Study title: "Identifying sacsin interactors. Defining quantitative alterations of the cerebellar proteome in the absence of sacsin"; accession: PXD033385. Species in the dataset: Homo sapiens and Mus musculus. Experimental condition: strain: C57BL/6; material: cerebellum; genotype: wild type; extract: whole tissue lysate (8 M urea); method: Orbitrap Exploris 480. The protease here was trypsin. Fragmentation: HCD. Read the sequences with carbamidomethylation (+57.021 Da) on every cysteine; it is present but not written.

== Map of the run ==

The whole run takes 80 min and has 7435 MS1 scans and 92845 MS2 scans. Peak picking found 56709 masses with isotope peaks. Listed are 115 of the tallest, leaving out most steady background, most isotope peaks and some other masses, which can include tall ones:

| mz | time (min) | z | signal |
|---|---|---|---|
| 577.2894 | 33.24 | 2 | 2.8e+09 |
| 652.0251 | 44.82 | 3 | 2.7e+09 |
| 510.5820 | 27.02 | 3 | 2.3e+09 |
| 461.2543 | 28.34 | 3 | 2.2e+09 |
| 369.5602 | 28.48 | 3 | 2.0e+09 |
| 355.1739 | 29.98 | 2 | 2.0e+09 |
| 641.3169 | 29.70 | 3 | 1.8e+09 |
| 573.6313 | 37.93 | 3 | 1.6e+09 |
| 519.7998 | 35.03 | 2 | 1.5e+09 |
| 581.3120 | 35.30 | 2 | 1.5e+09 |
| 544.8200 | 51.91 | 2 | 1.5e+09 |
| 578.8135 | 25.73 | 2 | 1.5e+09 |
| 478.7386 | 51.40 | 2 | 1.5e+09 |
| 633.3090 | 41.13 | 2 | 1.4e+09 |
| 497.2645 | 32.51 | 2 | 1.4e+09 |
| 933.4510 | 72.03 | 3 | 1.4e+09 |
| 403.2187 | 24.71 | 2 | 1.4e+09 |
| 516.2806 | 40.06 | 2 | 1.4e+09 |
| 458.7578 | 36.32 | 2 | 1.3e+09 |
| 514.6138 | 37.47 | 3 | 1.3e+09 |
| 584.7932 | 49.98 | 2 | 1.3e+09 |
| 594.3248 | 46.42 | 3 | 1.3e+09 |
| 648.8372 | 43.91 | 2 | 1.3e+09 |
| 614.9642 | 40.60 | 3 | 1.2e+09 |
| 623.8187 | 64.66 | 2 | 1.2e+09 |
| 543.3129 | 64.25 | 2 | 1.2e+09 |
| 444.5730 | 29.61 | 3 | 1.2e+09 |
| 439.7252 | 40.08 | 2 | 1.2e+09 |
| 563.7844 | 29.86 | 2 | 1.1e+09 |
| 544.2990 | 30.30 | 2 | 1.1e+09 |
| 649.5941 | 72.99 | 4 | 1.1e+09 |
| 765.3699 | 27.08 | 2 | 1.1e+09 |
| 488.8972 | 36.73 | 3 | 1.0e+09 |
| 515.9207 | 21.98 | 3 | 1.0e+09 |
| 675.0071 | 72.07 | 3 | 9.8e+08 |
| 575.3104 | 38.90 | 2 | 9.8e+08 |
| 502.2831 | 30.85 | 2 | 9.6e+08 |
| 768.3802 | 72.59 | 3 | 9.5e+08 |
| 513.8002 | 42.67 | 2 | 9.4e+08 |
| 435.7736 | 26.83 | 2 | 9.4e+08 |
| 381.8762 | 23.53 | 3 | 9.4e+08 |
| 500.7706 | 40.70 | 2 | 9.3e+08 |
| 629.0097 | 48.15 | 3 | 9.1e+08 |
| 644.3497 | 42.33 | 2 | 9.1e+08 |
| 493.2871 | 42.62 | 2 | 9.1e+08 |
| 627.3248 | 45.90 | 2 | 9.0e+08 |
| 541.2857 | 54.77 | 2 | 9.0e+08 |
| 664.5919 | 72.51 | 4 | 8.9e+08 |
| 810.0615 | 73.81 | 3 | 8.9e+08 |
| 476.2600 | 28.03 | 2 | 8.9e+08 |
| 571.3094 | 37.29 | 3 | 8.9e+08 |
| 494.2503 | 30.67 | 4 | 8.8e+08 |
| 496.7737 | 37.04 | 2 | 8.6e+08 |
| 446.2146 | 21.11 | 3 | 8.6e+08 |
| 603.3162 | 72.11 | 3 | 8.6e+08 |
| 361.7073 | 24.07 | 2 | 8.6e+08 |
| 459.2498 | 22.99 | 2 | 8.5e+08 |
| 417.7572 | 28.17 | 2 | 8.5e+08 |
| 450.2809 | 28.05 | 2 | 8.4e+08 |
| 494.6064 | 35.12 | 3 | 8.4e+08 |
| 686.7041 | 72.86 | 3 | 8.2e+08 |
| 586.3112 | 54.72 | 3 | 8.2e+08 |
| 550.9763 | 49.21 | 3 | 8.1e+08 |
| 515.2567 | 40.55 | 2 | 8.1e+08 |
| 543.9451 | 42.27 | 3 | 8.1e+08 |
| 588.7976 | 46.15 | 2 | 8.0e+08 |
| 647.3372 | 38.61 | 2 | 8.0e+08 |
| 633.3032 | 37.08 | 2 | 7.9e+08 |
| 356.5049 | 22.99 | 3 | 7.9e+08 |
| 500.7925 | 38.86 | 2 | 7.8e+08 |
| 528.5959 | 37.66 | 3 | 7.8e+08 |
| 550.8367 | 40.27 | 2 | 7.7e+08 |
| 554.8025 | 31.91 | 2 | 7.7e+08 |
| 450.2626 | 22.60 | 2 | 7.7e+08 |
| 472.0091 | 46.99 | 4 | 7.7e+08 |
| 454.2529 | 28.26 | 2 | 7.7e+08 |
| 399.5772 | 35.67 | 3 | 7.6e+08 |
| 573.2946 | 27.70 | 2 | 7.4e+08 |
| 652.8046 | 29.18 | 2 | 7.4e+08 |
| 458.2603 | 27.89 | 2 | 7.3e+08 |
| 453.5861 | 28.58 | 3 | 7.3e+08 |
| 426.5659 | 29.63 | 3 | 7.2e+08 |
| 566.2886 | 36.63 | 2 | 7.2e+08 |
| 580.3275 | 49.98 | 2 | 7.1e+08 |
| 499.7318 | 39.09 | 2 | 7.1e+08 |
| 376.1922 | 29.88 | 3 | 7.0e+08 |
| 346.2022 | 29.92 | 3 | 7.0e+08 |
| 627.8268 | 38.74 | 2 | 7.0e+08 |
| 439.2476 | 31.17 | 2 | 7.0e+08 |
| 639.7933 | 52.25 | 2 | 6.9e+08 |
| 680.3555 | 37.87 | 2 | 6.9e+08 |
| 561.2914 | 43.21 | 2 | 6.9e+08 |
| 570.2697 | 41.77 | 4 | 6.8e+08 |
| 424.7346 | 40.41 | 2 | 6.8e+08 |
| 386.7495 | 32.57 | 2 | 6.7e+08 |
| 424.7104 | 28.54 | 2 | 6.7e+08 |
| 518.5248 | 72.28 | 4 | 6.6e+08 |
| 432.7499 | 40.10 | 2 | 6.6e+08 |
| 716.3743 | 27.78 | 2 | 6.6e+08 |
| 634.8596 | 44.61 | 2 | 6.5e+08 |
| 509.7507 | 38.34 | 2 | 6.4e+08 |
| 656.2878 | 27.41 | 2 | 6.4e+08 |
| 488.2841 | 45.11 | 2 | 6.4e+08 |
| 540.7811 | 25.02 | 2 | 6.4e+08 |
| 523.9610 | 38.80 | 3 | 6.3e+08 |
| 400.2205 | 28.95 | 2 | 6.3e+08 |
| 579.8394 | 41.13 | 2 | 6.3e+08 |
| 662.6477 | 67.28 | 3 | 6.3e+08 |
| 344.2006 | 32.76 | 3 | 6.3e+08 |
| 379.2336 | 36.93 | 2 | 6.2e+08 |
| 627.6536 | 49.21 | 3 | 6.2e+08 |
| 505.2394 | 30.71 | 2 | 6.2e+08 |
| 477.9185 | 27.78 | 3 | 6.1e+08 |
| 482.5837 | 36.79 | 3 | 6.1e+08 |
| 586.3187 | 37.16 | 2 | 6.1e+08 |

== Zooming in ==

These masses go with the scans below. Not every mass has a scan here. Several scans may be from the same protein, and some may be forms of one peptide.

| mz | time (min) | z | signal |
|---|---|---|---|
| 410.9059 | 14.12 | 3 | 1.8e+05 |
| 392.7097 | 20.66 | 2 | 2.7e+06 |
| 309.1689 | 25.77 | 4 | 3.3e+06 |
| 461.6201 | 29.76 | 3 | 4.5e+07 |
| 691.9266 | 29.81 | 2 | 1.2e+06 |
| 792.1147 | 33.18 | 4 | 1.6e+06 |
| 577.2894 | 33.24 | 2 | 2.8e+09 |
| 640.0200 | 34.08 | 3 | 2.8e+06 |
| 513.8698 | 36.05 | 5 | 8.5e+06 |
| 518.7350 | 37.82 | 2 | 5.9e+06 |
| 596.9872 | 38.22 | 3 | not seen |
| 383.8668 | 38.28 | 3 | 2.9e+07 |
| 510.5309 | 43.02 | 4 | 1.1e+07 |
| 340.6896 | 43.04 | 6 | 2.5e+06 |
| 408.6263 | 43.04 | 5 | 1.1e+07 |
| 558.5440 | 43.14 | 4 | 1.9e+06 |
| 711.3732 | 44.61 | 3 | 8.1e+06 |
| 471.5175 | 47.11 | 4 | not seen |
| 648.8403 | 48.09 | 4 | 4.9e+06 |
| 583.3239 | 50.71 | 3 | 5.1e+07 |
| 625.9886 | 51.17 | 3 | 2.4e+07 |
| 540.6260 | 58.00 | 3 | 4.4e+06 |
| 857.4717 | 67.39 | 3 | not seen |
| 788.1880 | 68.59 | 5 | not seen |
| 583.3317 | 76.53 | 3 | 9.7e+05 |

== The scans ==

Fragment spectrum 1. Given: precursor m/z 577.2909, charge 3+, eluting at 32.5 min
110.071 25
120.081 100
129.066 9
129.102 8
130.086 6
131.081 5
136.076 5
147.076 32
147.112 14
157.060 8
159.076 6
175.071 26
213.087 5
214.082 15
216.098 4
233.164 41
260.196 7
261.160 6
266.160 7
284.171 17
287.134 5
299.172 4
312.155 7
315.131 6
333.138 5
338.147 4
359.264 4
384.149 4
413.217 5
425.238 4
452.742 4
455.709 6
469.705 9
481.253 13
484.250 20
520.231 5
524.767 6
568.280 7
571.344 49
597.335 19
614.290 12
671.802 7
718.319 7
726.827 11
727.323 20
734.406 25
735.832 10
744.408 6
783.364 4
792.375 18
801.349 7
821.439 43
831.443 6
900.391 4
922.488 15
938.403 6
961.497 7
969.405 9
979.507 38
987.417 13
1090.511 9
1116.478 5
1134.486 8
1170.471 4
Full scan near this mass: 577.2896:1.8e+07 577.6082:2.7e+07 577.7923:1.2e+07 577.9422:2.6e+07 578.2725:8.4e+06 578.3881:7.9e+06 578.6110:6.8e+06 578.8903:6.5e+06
Ranked matches: no peptide assigned
Part of the spectrum fits: SSGTSYPDVLK/2 at m/z 577.29, with 147.11 -> y1, 175.07 -> b2, 260.20 -> y2, 333.14 -> b4, 359.26 -> y3, 571.34 -> y5, 734.41 -> y6, 821.44 -> y7, 922.49 -> y8, 979.51 -> y9

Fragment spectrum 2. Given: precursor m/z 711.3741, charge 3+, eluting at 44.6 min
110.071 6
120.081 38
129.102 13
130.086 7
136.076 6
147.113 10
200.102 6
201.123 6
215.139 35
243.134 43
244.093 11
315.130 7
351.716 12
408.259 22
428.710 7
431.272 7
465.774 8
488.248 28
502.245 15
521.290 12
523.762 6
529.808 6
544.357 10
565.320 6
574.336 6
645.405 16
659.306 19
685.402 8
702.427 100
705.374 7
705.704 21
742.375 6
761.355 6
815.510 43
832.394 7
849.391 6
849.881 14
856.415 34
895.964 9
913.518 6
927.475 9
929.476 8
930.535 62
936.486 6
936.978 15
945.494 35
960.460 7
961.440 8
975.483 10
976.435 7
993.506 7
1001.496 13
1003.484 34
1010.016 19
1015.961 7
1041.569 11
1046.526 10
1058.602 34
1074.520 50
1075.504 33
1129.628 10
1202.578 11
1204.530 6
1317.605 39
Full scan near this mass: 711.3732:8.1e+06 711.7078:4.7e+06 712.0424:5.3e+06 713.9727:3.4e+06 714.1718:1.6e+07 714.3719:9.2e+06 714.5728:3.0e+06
Ranked matches:
#1 LEVERDNFAQDLGTLRQK [0.99]
Protein: Glial fibrillary acidic protein (Gfap, P03995)
Peak identities: 120.08 -> Imm-F, 129.10 -> y1-H2O, 130.09 -> y1-NH3, 147.11 -> y1, 200.10 -> int AQ, 215.14 -> a2, 243.13 -> b2, 244.09 -> int QD, 315.13 -> int AQD, 351.72 -> y6 2+, 408.26 -> y7 2+, 428.71 -> b7 2+, 431.27 -> y3, 465.77 -> y8 2+, 502.25 -> b8 2+, 521.29 -> y9-NH3 2+, 544.36 -> y4, 565.32 -> y10 2+, 645.41 -> y5, 659.31 -> b11 2+, 685.40 -> y6-NH3, 702.43 -> y6, 705.37 -> precursor-H2O 3+, 705.70 -> precursor-NH3 3+, 742.38 -> b6, 815.51 -> y7, 856.42 -> b7, 895.96 -> y15 2+, 913.52 -> y8-NH3, 929.48 -> b16 2+, 930.54 -> y8, 936.49 -> y16-H2O 2+, 936.98 -> y16-NH3 2+, 945.49 -> y16 2+, 975.48 -> a8, 993.51 -> b17 2+, 1001.50 -> y17-NH3 2+, 1003.48 -> b8, 1010.02 -> y17 2+, 1041.57 -> y9-NH3, 1046.53 -> a9, 1058.60 -> y9, 1074.52 -> b9, 1129.63 -> y10, 1202.58 -> b10, 1317.61 -> b11

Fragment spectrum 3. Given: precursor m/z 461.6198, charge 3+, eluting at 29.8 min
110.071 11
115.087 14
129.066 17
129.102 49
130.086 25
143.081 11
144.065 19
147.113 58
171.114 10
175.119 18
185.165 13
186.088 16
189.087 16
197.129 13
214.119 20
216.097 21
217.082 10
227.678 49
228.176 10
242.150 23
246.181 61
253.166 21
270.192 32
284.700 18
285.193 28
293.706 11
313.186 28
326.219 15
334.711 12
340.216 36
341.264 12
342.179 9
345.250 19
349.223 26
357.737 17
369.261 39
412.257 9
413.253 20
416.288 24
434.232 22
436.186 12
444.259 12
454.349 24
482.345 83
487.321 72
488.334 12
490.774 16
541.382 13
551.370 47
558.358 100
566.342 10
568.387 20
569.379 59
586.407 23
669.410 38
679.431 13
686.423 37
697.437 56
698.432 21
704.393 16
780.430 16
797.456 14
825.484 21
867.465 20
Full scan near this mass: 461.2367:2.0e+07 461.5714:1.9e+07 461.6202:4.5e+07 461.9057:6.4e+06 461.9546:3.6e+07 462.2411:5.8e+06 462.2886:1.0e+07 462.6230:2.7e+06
Ranked matches:
#1 IRVLSQQAAAVVK [0.99]
Protein: Adenylosuccinate lyase (Adsl, P54822)
Peak identities: 115.09 -> int AA-CO, 129.10 -> y1-H2O, 130.09 -> y1-NH3, 143.08 -> int AA, 147.11 -> y1, 171.11 -> int AV, 214.12 -> int AAA, 216.10 -> int SQ, 242.15 -> int AAV, 246.18 -> y2, 253.17 -> b2-NH3, 270.19 -> b2, 285.19 -> b5 2+, 313.19 -> int AAAV, 340.22 -> b6-H2O 2+, 341.26 -> a3, 342.18 -> int QAAA, 345.25 -> y3, 349.22 -> b6 2+, 369.26 -> b3, 413.25 -> b7 2+, 416.29 -> y4, 454.35 -> a4, 482.35 -> b4, 487.32 -> y5, 541.38 -> a5, 551.37 -> b5-H2O, 558.36 -> y6, 569.38 -> b5, 679.43 -> b6-H2O, 686.42 -> y7, 697.44 -> b6, 797.46 -> y8-NH3, 825.48 -> b7

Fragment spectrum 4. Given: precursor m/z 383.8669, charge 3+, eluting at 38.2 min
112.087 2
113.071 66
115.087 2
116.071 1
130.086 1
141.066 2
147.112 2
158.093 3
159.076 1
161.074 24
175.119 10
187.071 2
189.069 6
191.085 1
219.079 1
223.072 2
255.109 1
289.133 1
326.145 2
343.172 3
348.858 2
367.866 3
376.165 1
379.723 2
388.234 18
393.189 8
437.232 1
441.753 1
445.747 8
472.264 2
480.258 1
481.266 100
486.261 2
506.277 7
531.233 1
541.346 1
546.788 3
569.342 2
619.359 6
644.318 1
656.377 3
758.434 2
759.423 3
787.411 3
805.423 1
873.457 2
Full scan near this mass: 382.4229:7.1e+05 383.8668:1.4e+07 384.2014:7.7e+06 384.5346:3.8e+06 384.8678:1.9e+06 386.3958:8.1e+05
Ranked matches:
#1 GMADRIISMR [0.99]
Protein: Aspartate aminotransferase, mitochondrial (Got2, P05202)
Peak identities: 112.09 -> Imm-R-NH3, 158.09 -> y1-NH3, 159.08 -> int AD-CO, 161.07 -> a2, 175.12 -> y1, 187.07 -> int AD, 189.07 -> b2, 191.09 -> int SM-CO, 219.08 -> int SM, 289.13 -> y2-NH3, 343.17 -> int ADR, 376.17 -> y3-NH3, 379.72 -> y6-NH3 2+, 388.23 -> y6 2+, 393.19 -> y3, 437.23 -> y7-NH3 2+, 445.75 -> y7 2+, 472.26 -> y8-H2O 2+, 481.27 -> y8 2+, 506.28 -> y4, 531.23 -> b5, 546.79 -> y9 2+, 619.36 -> y5, 644.32 -> b6, 758.43 -> y6-NH3, 873.46 -> y7-NH3

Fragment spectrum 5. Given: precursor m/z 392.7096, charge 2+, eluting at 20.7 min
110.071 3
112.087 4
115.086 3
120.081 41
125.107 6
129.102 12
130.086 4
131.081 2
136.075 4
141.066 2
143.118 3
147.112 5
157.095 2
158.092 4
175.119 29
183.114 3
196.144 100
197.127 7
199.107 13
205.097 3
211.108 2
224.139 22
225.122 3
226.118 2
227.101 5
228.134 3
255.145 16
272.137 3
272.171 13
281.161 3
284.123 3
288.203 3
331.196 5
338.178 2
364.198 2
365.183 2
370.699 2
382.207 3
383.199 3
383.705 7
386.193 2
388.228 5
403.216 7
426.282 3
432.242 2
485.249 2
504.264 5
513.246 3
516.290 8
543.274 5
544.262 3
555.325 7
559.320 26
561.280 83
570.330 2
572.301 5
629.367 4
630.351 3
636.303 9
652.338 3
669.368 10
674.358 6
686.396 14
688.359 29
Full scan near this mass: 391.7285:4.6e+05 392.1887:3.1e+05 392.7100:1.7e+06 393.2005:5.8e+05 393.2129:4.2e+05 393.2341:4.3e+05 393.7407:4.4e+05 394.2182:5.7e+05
Ranked matches: none found

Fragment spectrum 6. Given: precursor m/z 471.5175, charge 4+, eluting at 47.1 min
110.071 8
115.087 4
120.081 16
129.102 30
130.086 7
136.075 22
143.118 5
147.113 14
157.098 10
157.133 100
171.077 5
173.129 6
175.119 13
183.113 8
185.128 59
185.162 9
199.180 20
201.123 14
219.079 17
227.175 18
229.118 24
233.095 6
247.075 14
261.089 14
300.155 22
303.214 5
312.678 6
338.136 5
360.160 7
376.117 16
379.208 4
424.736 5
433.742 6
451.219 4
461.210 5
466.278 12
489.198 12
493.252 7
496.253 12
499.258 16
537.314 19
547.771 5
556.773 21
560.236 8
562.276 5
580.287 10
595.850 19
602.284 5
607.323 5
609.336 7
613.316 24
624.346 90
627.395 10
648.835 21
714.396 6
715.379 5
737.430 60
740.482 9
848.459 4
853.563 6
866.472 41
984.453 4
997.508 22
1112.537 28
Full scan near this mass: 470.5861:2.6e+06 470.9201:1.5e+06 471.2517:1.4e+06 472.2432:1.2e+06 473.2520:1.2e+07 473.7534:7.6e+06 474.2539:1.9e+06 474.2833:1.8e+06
Ranked matches:
#1 HGLANSISSYLIKPVQR [0.90]
Protein: Triple functional domain protein (Trio, Q0KL02) (or a close relative)
Peak identities: 110.07 -> Imm-H, 136.08 -> Imm-Y, 175.12 -> y1, 379.21 -> b4, 493.25 -> b5, 562.28 -> b6-H2O, 580.29 -> b6, 595.85 -> y10 2+, 627.40 -> y5, 740.48 -> y6, 853.56 -> y7
Another precursor seems to contribute: LALDMEISAYRK/3 at m/z 470.59, with 147.11 -> y1, 185.13 -> b2, 303.21 -> y2, 466.28 -> y3, 537.31 -> y4, 624.35 -> y5, 737.43 -> y6, 866.47 -> y7, 997.51 -> y8, 1112.54 -> y9

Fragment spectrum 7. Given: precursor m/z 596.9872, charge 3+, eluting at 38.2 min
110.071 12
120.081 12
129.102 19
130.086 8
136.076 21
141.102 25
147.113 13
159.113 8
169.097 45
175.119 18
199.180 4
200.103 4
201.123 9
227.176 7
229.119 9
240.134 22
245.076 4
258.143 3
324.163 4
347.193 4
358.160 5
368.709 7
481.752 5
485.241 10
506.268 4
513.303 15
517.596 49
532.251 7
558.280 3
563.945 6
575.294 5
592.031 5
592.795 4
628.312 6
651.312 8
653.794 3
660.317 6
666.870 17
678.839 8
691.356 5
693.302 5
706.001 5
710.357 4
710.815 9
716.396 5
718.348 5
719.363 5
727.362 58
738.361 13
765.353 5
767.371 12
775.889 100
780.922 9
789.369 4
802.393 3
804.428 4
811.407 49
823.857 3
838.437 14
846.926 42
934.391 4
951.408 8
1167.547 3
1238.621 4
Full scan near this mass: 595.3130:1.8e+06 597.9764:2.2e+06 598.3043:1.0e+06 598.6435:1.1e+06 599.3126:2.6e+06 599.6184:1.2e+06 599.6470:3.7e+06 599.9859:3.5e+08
Ranked matches:
#1 IDEVPSRAELIQYQK [0.90]
Protein: Coiled-coil domain-containing protein 93 (Ccdc93, Q7TQK5)
Peak identities: 129.10 -> y1-H2O, 130.09 -> y1-NH3, 136.08 -> Imm-Y, 147.11 -> y1, 201.12 -> a2, 229.12 -> b2, 258.14 -> y2-NH3, 358.16 -> b3, 666.87 -> y11 2+, 716.40 -> y12 2+, 780.92 -> y13 2+, 838.44 -> y14 2+

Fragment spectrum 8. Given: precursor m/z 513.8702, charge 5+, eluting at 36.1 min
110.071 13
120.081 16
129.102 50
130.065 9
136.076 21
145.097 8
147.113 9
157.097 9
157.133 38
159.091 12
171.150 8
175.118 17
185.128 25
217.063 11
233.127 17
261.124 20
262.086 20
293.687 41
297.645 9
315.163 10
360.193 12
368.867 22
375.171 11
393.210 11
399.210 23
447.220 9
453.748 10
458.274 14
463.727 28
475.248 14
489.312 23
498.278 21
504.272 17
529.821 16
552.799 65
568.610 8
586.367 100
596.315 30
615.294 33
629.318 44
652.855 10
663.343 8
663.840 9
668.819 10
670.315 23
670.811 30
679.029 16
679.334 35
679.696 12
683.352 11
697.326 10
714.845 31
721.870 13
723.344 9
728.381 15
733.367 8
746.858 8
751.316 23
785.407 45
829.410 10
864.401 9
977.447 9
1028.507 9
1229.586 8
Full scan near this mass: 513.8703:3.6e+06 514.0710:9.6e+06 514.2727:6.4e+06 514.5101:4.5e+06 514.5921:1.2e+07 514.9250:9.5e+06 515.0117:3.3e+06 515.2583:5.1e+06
Ranked matches:
#1 M(+15.99)NLGVGAYRDDNGKPYVLPSVRK [0.90]
Protein: Aspartate aminotransferase, mitochondrial (Got2, P05202)
Peak identities: 129.10 -> y1-H2O, 136.08 -> Imm-Y, 147.11 -> y1, 262.09 -> b2, 293.69 -> y5 2+, 360.19 -> int PYV, 375.17 -> b3, 489.31 -> y4, 529.82 -> y9 2+, 586.37 -> y5, 679.03 -> y18 3+
Another precursor seems to contribute: LAQSNGWGVMVSHR/3 at m/z 514.59, with 175.12 -> y1, 185.13 -> b2, 399.21 -> y3, 498.28 -> y4, 629.32 -> y5, 785.41 -> y7, 1028.51 -> y9, 1229.59 -> y11

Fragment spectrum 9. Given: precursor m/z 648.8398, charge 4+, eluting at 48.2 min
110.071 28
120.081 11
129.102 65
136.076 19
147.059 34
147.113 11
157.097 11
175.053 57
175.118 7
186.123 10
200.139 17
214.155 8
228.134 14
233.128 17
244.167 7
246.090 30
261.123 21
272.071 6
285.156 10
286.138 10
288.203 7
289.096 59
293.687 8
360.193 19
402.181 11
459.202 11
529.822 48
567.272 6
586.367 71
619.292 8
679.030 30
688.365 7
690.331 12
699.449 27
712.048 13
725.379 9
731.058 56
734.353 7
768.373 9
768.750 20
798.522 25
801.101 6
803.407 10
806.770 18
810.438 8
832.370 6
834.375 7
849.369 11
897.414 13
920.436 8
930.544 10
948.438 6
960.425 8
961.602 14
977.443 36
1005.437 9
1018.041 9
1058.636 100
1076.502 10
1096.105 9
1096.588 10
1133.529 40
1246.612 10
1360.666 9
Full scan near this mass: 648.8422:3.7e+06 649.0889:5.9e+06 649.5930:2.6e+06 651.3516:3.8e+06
Ranked matches:
#1 (+43.01)-MNLGVGAYRDDNGKPYVLPSVRK [0.40]
Protein: Aspartate aminotransferase, mitochondrial (Got2, P05202), if the peptide is right
Peak identities: 129.10 -> y1-H2O, 136.08 -> Imm-Y, 147.06 -> a1, 147.11 -> y1, 157.10 -> int GV, 175.05 -> b1, 186.12 -> int GK, 200.14 -> int NL-CO, 228.13 -> int NL, 233.13 -> int PY-CO, 261.12 -> int PY, 272.07 -> b2-NH3, 285.16 -> int NLG, 289.10 -> b2, 293.69 -> y5 2+, 360.19 -> int PYV, 402.18 -> b3, 459.20 -> b4, 529.82 -> y9 2+, 586.37 -> y5, 679.03 -> y18 3+, 699.45 -> y6, 712.05 -> y19 3+, 731.06 -> y20 3+, 768.75 -> y21 3+, 798.52 -> y7, 806.77 -> y22 3+, 832.37 -> b8-NH3, 1018.04 -> y18 2+, 1058.64 -> y9

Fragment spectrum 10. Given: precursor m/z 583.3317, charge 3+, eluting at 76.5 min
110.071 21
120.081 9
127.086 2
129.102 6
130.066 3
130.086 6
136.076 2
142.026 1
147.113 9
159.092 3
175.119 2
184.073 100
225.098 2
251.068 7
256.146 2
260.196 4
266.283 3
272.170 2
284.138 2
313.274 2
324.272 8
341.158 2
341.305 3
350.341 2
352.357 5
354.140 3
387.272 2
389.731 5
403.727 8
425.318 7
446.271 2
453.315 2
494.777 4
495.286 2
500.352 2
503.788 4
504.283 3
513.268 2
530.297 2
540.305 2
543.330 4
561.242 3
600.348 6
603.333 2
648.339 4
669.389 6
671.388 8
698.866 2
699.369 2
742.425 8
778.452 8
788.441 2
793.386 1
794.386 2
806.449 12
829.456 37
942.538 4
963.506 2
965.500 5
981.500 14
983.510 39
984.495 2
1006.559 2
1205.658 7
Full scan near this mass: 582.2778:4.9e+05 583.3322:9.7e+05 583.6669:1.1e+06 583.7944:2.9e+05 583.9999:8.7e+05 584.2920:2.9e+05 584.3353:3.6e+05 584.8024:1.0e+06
Ranked matches: none found

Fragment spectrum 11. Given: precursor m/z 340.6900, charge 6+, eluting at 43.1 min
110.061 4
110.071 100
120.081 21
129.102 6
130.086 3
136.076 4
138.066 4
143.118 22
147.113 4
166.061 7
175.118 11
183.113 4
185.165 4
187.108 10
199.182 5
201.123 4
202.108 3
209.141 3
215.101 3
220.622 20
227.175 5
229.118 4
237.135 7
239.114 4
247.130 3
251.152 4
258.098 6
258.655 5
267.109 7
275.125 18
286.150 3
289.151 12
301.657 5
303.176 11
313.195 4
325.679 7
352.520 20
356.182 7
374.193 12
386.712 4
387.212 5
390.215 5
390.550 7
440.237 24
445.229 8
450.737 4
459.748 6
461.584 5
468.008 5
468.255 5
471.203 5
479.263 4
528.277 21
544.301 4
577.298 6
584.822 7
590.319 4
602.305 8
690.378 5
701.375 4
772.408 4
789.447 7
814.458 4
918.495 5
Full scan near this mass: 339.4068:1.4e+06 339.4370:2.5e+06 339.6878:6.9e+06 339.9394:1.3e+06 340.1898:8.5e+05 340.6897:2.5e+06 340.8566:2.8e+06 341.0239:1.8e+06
Ranked matches:
#1 AVHHVLDVIHEVLHHQR [0.99]
Protein: Triple functional domain protein (Trio, Q0KL02)
Peak identities: 110.07 -> Imm-H, 143.12 -> a2, 175.12 -> y1, 187.11 -> int DV-CO, 201.12 -> int LD-CO, 209.14 -> int VH-CO, 215.10 -> int DV, 220.62 -> y3 2+, 229.12 -> int LD, 237.14 -> int VH, 239.11 -> int HE-CO, 247.13 -> int HH-CO, 251.15 -> int IH, 267.11 -> int HE, 275.13 -> int HH, 286.15 -> y2-NH3, 289.15 -> y4 2+, 303.18 -> y2, 352.52 -> y8 3+, 374.19 -> int VHH, 386.71 -> b7 2+, 390.22 -> y9 3+, 440.24 -> y3, 445.23 -> b4, 450.74 -> y7-H2O 2+, 459.75 -> y7 2+, 461.58 -> y11 3+, 479.26 -> int VIHE, 528.28 -> y8 2+, 544.30 -> b5, 577.30 -> y4, 584.82 -> y9 2+, 690.38 -> y5, 772.41 -> b7, 789.45 -> y6, 918.50 -> y7

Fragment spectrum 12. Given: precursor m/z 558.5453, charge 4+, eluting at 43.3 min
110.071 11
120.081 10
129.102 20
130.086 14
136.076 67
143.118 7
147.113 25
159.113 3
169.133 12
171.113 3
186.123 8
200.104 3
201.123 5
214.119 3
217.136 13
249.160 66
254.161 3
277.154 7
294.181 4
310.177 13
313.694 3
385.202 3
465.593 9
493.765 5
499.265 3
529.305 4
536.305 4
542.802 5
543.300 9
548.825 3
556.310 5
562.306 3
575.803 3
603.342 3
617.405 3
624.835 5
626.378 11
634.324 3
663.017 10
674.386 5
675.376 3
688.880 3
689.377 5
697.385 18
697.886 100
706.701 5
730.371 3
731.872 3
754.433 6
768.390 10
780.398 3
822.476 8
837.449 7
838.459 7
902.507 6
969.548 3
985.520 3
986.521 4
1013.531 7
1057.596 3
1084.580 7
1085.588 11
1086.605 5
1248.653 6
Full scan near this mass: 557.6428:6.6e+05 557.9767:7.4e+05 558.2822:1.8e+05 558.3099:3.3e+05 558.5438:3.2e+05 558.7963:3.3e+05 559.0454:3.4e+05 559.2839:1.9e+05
Ranked matches:
#1 IMSVANRLVESGHYASQQIK [0.90]
Protein: Triple functional domain protein (Trio, Q0KL02)
Peak identities: 110.07 -> Imm-H, 129.10 -> y1-H2O, 130.09 -> y1-NH3, 136.08 -> Imm-Y, 147.11 -> y1, 217.14 -> a2, 603.34 -> y5, 663.02 -> y18 3+, 674.39 -> y6, 706.70 -> y19 3+, 730.37 -> y13 2+, 837.45 -> y7, 985.52 -> y18-NH3 2+, 1013.53 -> y9-H2O

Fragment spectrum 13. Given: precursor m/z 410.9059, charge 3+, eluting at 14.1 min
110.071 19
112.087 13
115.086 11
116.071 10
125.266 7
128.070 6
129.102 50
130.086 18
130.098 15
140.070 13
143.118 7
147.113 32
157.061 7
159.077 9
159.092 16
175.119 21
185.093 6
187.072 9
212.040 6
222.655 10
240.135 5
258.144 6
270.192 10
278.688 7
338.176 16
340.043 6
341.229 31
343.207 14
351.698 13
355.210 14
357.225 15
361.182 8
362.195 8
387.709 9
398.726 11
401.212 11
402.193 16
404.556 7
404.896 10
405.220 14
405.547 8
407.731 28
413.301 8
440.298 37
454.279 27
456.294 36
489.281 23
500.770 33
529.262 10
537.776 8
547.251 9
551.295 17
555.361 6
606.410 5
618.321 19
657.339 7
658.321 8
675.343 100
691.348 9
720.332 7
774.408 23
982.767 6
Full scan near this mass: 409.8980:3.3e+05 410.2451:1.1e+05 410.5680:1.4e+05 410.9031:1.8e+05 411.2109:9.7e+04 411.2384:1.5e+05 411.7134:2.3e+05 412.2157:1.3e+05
Ranked matches:
#1 KKAGAVTSTPNR at M+1 [0.40]
Protein: Protein phosphatase 1H (PPM1H, Q9ULR3, Homo sapiens), if the peptide is right
Peak identities: 112.09 -> Imm-R-NH3, 129.10 -> b2 2+, 175.12 -> y1, 338.18 -> y6 2+, 387.71 -> y7 2+, 404.90 -> precursor-NH3 3+, 456.29 -> b5, 551.30 -> y11 2+, 555.36 -> b6, 657.34 -> y6-H2O, 658.32 -> y6-NH3, 675.34 -> y6, 774.41 -> y7

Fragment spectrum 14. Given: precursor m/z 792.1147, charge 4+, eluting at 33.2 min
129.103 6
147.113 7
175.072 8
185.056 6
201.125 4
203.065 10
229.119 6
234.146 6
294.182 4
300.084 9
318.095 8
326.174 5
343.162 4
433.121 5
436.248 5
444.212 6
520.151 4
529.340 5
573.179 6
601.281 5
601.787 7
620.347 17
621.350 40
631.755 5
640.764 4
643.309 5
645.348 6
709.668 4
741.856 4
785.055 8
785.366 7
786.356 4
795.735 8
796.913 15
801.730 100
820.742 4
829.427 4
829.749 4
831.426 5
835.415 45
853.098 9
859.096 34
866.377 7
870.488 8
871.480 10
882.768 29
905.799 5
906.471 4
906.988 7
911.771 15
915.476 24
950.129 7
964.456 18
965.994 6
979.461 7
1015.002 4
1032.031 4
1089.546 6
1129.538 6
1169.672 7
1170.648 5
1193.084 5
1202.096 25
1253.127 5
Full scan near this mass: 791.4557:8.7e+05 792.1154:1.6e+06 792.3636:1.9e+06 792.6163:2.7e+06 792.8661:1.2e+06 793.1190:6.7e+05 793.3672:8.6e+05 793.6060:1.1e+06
Ranked matches:
#1 DSDDSAATPQDETIEERGRNEGLSSGTLSK [0.90]
Protein: Triple functional domain protein (Trio, Q0KL02)
Peak identities: 129.10 -> y1-H2O, 147.11 -> y1, 175.07 -> a2, 185.06 -> b2-H2O, 201.13 -> int LS, 203.07 -> b2, 234.15 -> y2, 300.08 -> b3-H2O, 318.10 -> b3, 433.12 -> b4, 520.15 -> b5, 573.18 -> b6-H2O, 645.35 -> y18 3+, 801.73 -> y22 3+, 835.42 -> y23 3+, 859.10 -> y24 3+, 882.77 -> y25 3+, 911.77 -> y26 3+, 950.13 -> y27 3+, 1032.03 -> y19 2+, 1089.55 -> y20 2+, 1193.08 -> y22-H2O 2+, 1202.10 -> y22 2+

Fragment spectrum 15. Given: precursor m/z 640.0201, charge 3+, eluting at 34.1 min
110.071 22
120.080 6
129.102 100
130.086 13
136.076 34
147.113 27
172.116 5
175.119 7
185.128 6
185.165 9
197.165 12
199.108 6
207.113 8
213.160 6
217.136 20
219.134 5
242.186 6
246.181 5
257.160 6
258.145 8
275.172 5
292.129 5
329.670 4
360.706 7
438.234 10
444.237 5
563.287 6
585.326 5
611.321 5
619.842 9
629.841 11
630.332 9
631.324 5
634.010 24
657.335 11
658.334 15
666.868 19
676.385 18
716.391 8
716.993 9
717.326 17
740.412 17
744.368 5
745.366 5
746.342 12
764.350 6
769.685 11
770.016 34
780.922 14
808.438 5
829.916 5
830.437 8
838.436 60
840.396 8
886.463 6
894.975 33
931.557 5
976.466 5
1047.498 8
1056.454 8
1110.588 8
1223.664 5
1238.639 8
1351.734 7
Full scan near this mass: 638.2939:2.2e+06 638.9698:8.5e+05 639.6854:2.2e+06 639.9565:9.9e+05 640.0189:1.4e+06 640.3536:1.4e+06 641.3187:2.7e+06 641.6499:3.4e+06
Ranked matches:
#1 KIDEVPSRAELIQYQK at M+1 [0.99]
Protein: Coiled-coil domain-containing protein 93 (Ccdc93, Q7TQK5)
Peak identities: 129.10 -> y1-H2O, 130.09 -> y1-NH3, 136.08 -> Imm-Y, 147.11 -> y1, 242.19 -> b2, 257.16 -> y2-H2O, 258.15 -> y2-NH3, 275.17 -> y2, 292.13 -> int QY, 438.23 -> y3, 585.33 -> b5, 611.32 -> b11-NH3 2+, 619.84 -> b11 2+, 634.01 -> precursor-NH3 3+, 666.87 -> y11 2+, 676.39 -> b12 2+, 740.41 -> b13 2+, 780.92 -> y13 2+, 829.92 -> y14-NH3 2+, 838.44 -> y14 2+, 886.46 -> y15-NH3 2+, 894.98 -> y15 2+

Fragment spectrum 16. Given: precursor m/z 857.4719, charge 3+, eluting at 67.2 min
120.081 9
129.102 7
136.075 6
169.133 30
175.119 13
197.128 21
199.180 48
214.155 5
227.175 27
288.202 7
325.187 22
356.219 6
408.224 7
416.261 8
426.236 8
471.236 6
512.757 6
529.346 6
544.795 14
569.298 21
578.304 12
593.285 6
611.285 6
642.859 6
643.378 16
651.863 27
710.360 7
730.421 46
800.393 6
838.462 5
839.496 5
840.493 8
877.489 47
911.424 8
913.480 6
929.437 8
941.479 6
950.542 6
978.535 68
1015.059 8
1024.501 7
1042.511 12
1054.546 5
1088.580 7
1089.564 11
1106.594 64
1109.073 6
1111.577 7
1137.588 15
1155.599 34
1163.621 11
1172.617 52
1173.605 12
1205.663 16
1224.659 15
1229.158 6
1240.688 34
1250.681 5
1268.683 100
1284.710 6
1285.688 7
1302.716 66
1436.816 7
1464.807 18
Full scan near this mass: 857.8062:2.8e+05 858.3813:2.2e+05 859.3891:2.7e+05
Ranked matches:
#1 LLEGEENRITIPVQTFSNLQIR [0.99]
Protein: Glial fibrillary acidic protein (Gfap, P03995)
Peak identities: 120.08 -> Imm-F, 169.13 -> int PV-CO, 175.12 -> y1, 197.13 -> int PV, 199.18 -> a2, 227.18 -> b2, 288.20 -> y2, 325.19 -> int PVQ, 356.22 -> b3, 416.26 -> y3, 426.24 -> int PVQT, 471.24 -> b8 2+, 529.35 -> y4, 544.80 -> y9-H2O 2+, 569.30 -> b10-H2O 2+, 578.30 -> b10 2+, 642.86 -> y11-H2O 2+, 651.86 -> y11 2+, 730.42 -> y6, 838.46 -> b15-H2O 2+, 877.49 -> y7, 950.54 -> y16 2+, 978.54 -> y8, 1015.06 -> y17 2+, 1054.55 -> b9, 1088.58 -> y9-H2O, 1089.56 -> y9-NH3, 1106.59 -> y9, 1137.59 -> b10-H2O, 1155.60 -> b10, 1163.62 -> y20-H2O 2+, 1172.62 -> y20 2+, 1205.66 -> y10, 1229.16 -> y21 2+, 1240.69 -> a11, 1250.68 -> b11-H2O, 1268.68 -> b11, 1284.71 -> y11-H2O, 1285.69 -> y11-NH3, 1302.72 -> y11, 1436.82 -> a13, 1464.81 -> b13

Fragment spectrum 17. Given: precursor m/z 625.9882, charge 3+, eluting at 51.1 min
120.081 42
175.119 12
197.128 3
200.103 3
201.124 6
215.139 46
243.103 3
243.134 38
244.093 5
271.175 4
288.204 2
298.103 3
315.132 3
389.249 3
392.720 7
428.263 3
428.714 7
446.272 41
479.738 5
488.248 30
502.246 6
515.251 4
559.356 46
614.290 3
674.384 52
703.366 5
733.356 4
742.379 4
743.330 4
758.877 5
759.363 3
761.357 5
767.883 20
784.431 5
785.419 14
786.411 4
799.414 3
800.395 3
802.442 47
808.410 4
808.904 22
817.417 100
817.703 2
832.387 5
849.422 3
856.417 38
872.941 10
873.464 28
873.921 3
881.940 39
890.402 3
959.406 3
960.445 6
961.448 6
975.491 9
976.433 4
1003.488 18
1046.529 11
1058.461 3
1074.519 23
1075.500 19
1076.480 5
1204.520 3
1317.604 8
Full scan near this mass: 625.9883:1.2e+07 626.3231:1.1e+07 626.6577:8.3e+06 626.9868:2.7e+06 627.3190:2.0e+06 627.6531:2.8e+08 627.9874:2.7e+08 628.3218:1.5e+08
Relative to scan 2, this peptide measures about 256.16 Da lighter. Recurring here: that scan's b2, b6, b7, b7 2+, b8, b8 2+, b9 and b11. Shifted by that mass: scan 2's y3 to 175.12 (y1 here), y4 to 288.20 (y2 here), y5 to 389.25 (y3 here), y6 to 446.27 (y4 here), y7 to 559.36 (y5 here).
Ranked matches:
#1 LEVERDNFAQDLGTLR [0.99]
Protein: Glial fibrillary acidic protein (Gfap, P03995)
Peak identities: 120.08 -> Imm-F, 175.12 -> y1, 200.10 -> int AQ, 215.14 -> a2, 243.13 -> b2, 244.09 -> int QD, 271.18 -> y2-NH3, 288.20 -> y2, 315.13 -> int AQD, 389.25 -> y3, 392.72 -> y7-H2O 2+, 428.26 -> y4-H2O, 428.71 -> b7 2+, 446.27 -> y4, 502.25 -> b8 2+, 559.36 -> y5, 674.38 -> y6, 703.37 -> y12 2+, 742.38 -> b6, 758.88 -> y13-H2O 2+, 759.36 -> y13-NH3 2+, 767.88 -> y13 2+, 784.43 -> y7-H2O, 785.42 -> y7-NH3, 802.44 -> y7, 808.41 -> y14-H2O 2+, 808.90 -> y14-NH3 2+, 817.42 -> y14 2+, 856.42 -> b7, 872.94 -> y15-H2O 2+, 881.94 -> y15 2+, 975.49 -> a8, 1003.49 -> b8, 1046.53 -> a9, 1074.52 -> b9, 1317.60 -> b11

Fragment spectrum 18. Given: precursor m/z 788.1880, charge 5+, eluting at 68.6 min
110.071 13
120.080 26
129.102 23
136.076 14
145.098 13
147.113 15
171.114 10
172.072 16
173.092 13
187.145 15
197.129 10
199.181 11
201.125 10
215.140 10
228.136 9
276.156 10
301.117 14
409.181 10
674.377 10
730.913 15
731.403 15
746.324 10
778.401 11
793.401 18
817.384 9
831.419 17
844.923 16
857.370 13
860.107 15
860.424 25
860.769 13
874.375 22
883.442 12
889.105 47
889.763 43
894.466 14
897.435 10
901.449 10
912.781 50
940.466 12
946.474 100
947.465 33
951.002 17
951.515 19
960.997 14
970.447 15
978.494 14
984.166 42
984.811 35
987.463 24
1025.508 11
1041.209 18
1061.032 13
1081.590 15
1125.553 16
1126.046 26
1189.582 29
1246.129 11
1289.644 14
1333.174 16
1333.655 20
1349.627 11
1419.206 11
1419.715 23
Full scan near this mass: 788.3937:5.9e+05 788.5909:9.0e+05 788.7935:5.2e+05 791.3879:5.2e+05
Ranked matches:
#1 NGESMLNAGLITASSLQEAEQLQREHEQFQHAIEK [0.99]
Protein: Triple functional domain protein (Trio, Q0KL02)
Peak identities: 110.07 -> Imm-H, 120.08 -> Imm-F, 129.10 -> y1-H2O, 145.10 -> int TA-CO, 147.11 -> y1, 171.11 -> int GL, 172.07 -> b2, 173.09 -> int TA, 187.15 -> int IT-CO, 197.13 -> int IT-H2O, 201.13 -> int SL, 215.14 -> int IT, 228.14 -> int LN, 276.16 -> y2, 301.12 -> b3, 746.32 -> b7, 793.40 -> y19 3+, 831.42 -> y13-H2O 2+, 860.11 -> y21 3+, 874.38 -> b9, 889.11 -> y22 3+, 912.78 -> y23 3+, 946.47 -> y24 3+, 961.00 -> y15 2+, 970.45 -> b10-NH3, 984.17 -> y25 3+, 987.46 -> b10, 1025.51 -> y16 2+, 1061.03 -> y17 2+, 1125.55 -> y18 2+, 1126.05 -> y18 2+ iso1, 1189.58 -> y19 2+, 1246.13 -> y20 2+, 1289.64 -> y21 2+, 1333.17 -> y22 2+, 1419.21 -> y24 2+, 1419.72 -> y24 2+ iso1

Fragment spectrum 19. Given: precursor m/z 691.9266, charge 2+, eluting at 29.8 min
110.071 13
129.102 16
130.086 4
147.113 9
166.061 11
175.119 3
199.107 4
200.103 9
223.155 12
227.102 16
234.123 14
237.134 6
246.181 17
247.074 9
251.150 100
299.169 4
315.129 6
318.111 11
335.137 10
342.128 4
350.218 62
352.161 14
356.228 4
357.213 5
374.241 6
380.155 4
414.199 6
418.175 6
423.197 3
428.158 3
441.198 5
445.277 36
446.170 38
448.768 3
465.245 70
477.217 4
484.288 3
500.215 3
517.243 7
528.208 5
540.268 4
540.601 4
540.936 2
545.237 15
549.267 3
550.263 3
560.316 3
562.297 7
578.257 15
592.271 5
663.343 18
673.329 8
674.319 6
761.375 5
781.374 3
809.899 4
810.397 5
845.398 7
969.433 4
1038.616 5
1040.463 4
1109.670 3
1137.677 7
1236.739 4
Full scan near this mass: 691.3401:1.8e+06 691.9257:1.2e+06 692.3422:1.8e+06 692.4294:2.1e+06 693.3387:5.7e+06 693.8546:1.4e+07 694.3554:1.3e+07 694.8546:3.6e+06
Ranked matches:
#1 IRVLSQQAAAVVK [0.80]
Protein: Adenylosuccinate lyase (Adsl, P54822), if the peptide is right
Peak identities: 129.10 -> y1-H2O, 130.09 -> y1-NH3, 147.11 -> y1, 246.18 -> y2, 448.77 -> b8 2+, 484.29 -> b9 2+, 1137.68 -> b11, 1236.74 -> b12

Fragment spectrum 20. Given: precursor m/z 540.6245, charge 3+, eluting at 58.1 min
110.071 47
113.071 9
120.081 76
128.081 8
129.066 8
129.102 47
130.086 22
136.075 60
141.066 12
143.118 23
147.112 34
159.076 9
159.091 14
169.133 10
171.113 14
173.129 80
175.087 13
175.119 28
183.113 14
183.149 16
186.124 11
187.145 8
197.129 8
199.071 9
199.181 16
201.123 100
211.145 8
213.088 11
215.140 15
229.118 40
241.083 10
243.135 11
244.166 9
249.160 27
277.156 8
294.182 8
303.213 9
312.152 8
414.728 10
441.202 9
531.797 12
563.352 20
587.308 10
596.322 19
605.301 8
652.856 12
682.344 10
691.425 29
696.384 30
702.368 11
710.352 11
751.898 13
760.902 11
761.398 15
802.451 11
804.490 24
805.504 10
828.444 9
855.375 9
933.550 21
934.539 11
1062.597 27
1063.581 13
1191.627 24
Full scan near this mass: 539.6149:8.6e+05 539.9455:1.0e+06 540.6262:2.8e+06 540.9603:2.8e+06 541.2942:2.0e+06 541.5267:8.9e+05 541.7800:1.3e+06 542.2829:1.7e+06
Ranked matches:
#1 VESLEEEIQFLRK [0.99]
Protein: Glial fibrillary acidic protein (Gfap, P03995)
Peak identities: 120.08 -> Imm-F, 129.10 -> y1-H2O, 130.09 -> y1-NH3, 147.11 -> y1, 201.12 -> a2, 229.12 -> b2, 303.21 -> y2, 531.80 -> y8 2+, 596.32 -> y9 2+, 652.86 -> y10 2+, 691.43 -> y5, 696.38 -> y11 2+, 751.90 -> y12-H2O 2+, 760.90 -> y12 2+, 761.40 -> y12 2+ iso1, 933.55 -> y7, 1062.60 -> y8, 1191.63 -> y9

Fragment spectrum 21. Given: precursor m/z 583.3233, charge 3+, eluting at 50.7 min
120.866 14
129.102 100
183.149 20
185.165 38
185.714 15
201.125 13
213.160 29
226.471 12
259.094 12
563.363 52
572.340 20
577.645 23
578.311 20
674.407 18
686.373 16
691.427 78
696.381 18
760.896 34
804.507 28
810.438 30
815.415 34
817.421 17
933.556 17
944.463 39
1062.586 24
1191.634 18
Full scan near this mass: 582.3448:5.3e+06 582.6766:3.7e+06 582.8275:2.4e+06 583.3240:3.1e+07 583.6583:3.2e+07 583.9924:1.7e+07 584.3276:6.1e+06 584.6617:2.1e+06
Compared with scan 20, the neutral mass is about 128.10 Da heavier. Recurring here: that scan's y5, y7, y8, y9, y11 2+ and y12 2+.
Ranked matches:
#1 KVESLEEEIQFLRK [0.99]
Protein: Glial fibrillary acidic protein (Gfap, P03995)
Peak identities: 129.10 -> y1-H2O, 201.13 -> int SL, 259.09 -> int EE, 563.36 -> y4, 577.65 -> precursor-NH3 3+, 674.41 -> y5-NH3, 686.37 -> b6, 691.43 -> y5, 696.38 -> y11 2+, 760.90 -> y12 2+, 804.51 -> y6, 810.44 -> y13 2+, 815.42 -> b7, 933.56 -> y7, 944.46 -> b8, 1062.59 -> y8, 1191.63 -> y9

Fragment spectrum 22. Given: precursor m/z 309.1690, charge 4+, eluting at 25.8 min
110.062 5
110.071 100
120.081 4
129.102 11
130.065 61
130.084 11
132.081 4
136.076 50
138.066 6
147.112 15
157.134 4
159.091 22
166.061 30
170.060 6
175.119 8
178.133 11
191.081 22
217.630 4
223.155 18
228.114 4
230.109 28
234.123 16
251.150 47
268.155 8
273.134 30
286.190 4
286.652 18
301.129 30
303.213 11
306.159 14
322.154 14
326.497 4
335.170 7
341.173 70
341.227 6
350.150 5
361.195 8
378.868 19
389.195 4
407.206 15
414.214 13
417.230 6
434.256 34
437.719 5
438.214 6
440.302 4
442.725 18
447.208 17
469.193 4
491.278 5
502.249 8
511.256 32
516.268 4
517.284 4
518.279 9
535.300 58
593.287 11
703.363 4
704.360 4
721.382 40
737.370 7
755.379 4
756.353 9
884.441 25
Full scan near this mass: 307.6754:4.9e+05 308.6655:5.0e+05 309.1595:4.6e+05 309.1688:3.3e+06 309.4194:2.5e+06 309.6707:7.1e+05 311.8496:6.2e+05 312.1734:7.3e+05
Ranked matches:
#1 VLHYWTMRK [0.99]
Protein: Triple functional domain protein (Trio, Q0KL02)
Peak identities: 110.07 -> Imm-H, 129.10 -> y1-H2O, 130.08 -> y1-NH3, 136.08 -> Imm-Y, 147.11 -> y1, 159.09 -> Imm-W, 217.63 -> y3 2+, 223.16 -> int LH-CO, 251.15 -> int LH, 268.16 -> y4 2+, 273.13 -> int HY-CO, 286.19 -> y2-NH3, 301.13 -> int HY, 303.21 -> y2, 322.15 -> int YW-CO, 341.17 -> y7 3+, 350.15 -> int YW, 361.20 -> y5 2+, 378.87 -> y8 3+, 389.20 -> int TMR, 414.21 -> int LHY, 417.23 -> y3-NH3, 434.26 -> y3, 442.73 -> y6 2+, 502.25 -> y7-H2O 2+, 511.26 -> y7 2+, 517.28 -> y4-H2O, 518.28 -> y4-NH3, 535.30 -> y4, 703.36 -> y5-H2O, 704.36 -> y5-NH3, 721.38 -> y5, 884.44 -> y6

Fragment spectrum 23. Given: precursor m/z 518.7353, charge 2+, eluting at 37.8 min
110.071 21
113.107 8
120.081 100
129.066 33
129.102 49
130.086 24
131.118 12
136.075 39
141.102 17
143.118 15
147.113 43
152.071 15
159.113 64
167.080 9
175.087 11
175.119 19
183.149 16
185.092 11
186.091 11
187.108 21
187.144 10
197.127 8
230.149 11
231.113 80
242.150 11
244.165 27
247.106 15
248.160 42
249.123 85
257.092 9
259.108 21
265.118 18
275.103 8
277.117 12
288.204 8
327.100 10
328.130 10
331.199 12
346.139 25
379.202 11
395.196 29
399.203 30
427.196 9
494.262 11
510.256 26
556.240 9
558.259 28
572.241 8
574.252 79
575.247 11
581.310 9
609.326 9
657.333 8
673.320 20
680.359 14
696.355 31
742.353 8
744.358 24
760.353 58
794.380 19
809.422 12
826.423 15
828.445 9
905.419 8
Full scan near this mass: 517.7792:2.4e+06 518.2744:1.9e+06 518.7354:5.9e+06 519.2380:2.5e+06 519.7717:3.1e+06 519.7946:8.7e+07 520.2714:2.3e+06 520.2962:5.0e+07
Ranked matches:
#1 EFSVYM(+31.99)TK [0.65]
Protein: Aspartate aminotransferase, mitochondrial (Got2, P05202), if the peptide is right
Peak identities: 120.08 -> Imm-F, 129.10 -> y1-H2O, 130.09 -> y1-NH3, 136.08 -> Imm-Y, 147.11 -> y1, 230.15 -> y2-H2O, 248.16 -> y2, 249.12 -> a2, 259.11 -> b2-H2O, 277.12 -> b2, 346.14 -> b3-H2O, 556.24 -> y4-H2O, 574.25 -> y4, 673.32 -> y5, 760.35 -> y6

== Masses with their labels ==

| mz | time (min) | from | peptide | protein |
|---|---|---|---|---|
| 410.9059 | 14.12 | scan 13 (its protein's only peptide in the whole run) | KKAGAVTSTPNR at M+1 (only a guess) | PPM1H, if the peptide is right (rests on one peptide) |
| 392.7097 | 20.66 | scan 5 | unlabelled | - |
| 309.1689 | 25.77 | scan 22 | VLHYWTMRK | Trio |
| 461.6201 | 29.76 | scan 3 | IRVLSQQAAAVVK | Adsl |
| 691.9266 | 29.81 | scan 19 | IRVLSQQAAAVVK (uncertain) | Adsl, if the peptide is right |
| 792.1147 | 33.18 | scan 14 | DSDDSAATPQDETIEERGRNEGLSSGTLSK | Trio |
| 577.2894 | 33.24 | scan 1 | unlabelled | - |
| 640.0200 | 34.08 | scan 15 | KIDEVPSRAELIQYQK at M+1 | Ccdc93 |
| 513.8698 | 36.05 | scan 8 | M(+15.99)NLGVGAYRDDNGKPYVLPSVRK | Got2 |
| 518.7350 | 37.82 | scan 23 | EFSVYM(+31.99)TK (uncertain) | Got2, if the peptide is right |
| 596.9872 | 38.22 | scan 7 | IDEVPSRAELIQYQK | Ccdc93 |
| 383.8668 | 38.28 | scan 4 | GMADRIISMR | Got2 |
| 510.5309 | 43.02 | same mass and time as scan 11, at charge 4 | AVHHVLDVIHEVLHHQR | Trio |
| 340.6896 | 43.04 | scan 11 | AVHHVLDVIHEVLHHQR | Trio |
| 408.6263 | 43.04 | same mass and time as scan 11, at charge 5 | AVHHVLDVIHEVLHHQR | Trio |
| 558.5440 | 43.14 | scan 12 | IMSVANRLVESGHYASQQIK | Trio |
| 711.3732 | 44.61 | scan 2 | LEVERDNFAQDLGTLRQK | Gfap |
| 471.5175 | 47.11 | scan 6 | HGLANSISSYLIKPVQR | Trio (or a close relative) |
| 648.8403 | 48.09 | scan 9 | (+43.01)-MNLGVGAYRDDNGKPYVLPSVRK (only a guess) | Got2, if the peptide is right |
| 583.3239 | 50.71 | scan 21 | KVESLEEEIQFLRK | Gfap |
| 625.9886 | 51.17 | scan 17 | LEVERDNFAQDLGTLR | Gfap |
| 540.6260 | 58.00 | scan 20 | VESLEEEIQFLRK | Gfap |
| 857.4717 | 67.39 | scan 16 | LLEGEENRITIPVQTFSNLQIR | Gfap |
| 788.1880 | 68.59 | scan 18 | NGESMLNAGLITASSLQEAEQLQREHEQFQHAIEK | Trio |
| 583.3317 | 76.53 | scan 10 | unlabelled | - |

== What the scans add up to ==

- Scans 2, 16, 17, 20 and 21: 5 peptides of Glial fibrillary acidic protein (Gfap, P03995). These scans cover residues 134-151, 186-199 and 366-387 of its 430 residues.
- Scans 4 and 8: 2 peptides of Aspartate aminotransferase, mitochondrial (Got2, P05202). These scans cover residues 60-82 and 346-355 of its 430 residues. Scans 9 and 23 may belong here too.
- Scans 6, 11, 12, 14, 18 and 22: 6 peptides of Triple functional domain protein (Trio, Q0KL02). These scans cover residues 401-420, 533-549, 925-959, 1123-1131, 1412-1428 and 1817-1846 of its 3102 residues. 1 of the peptides could also come from a close relative.
- Scans 7 and 15: 2 peptides of Coiled-coil domain-containing protein 93 (Ccdc93, Q7TQK5). These scans cover residues 482-497 of its 629 residues.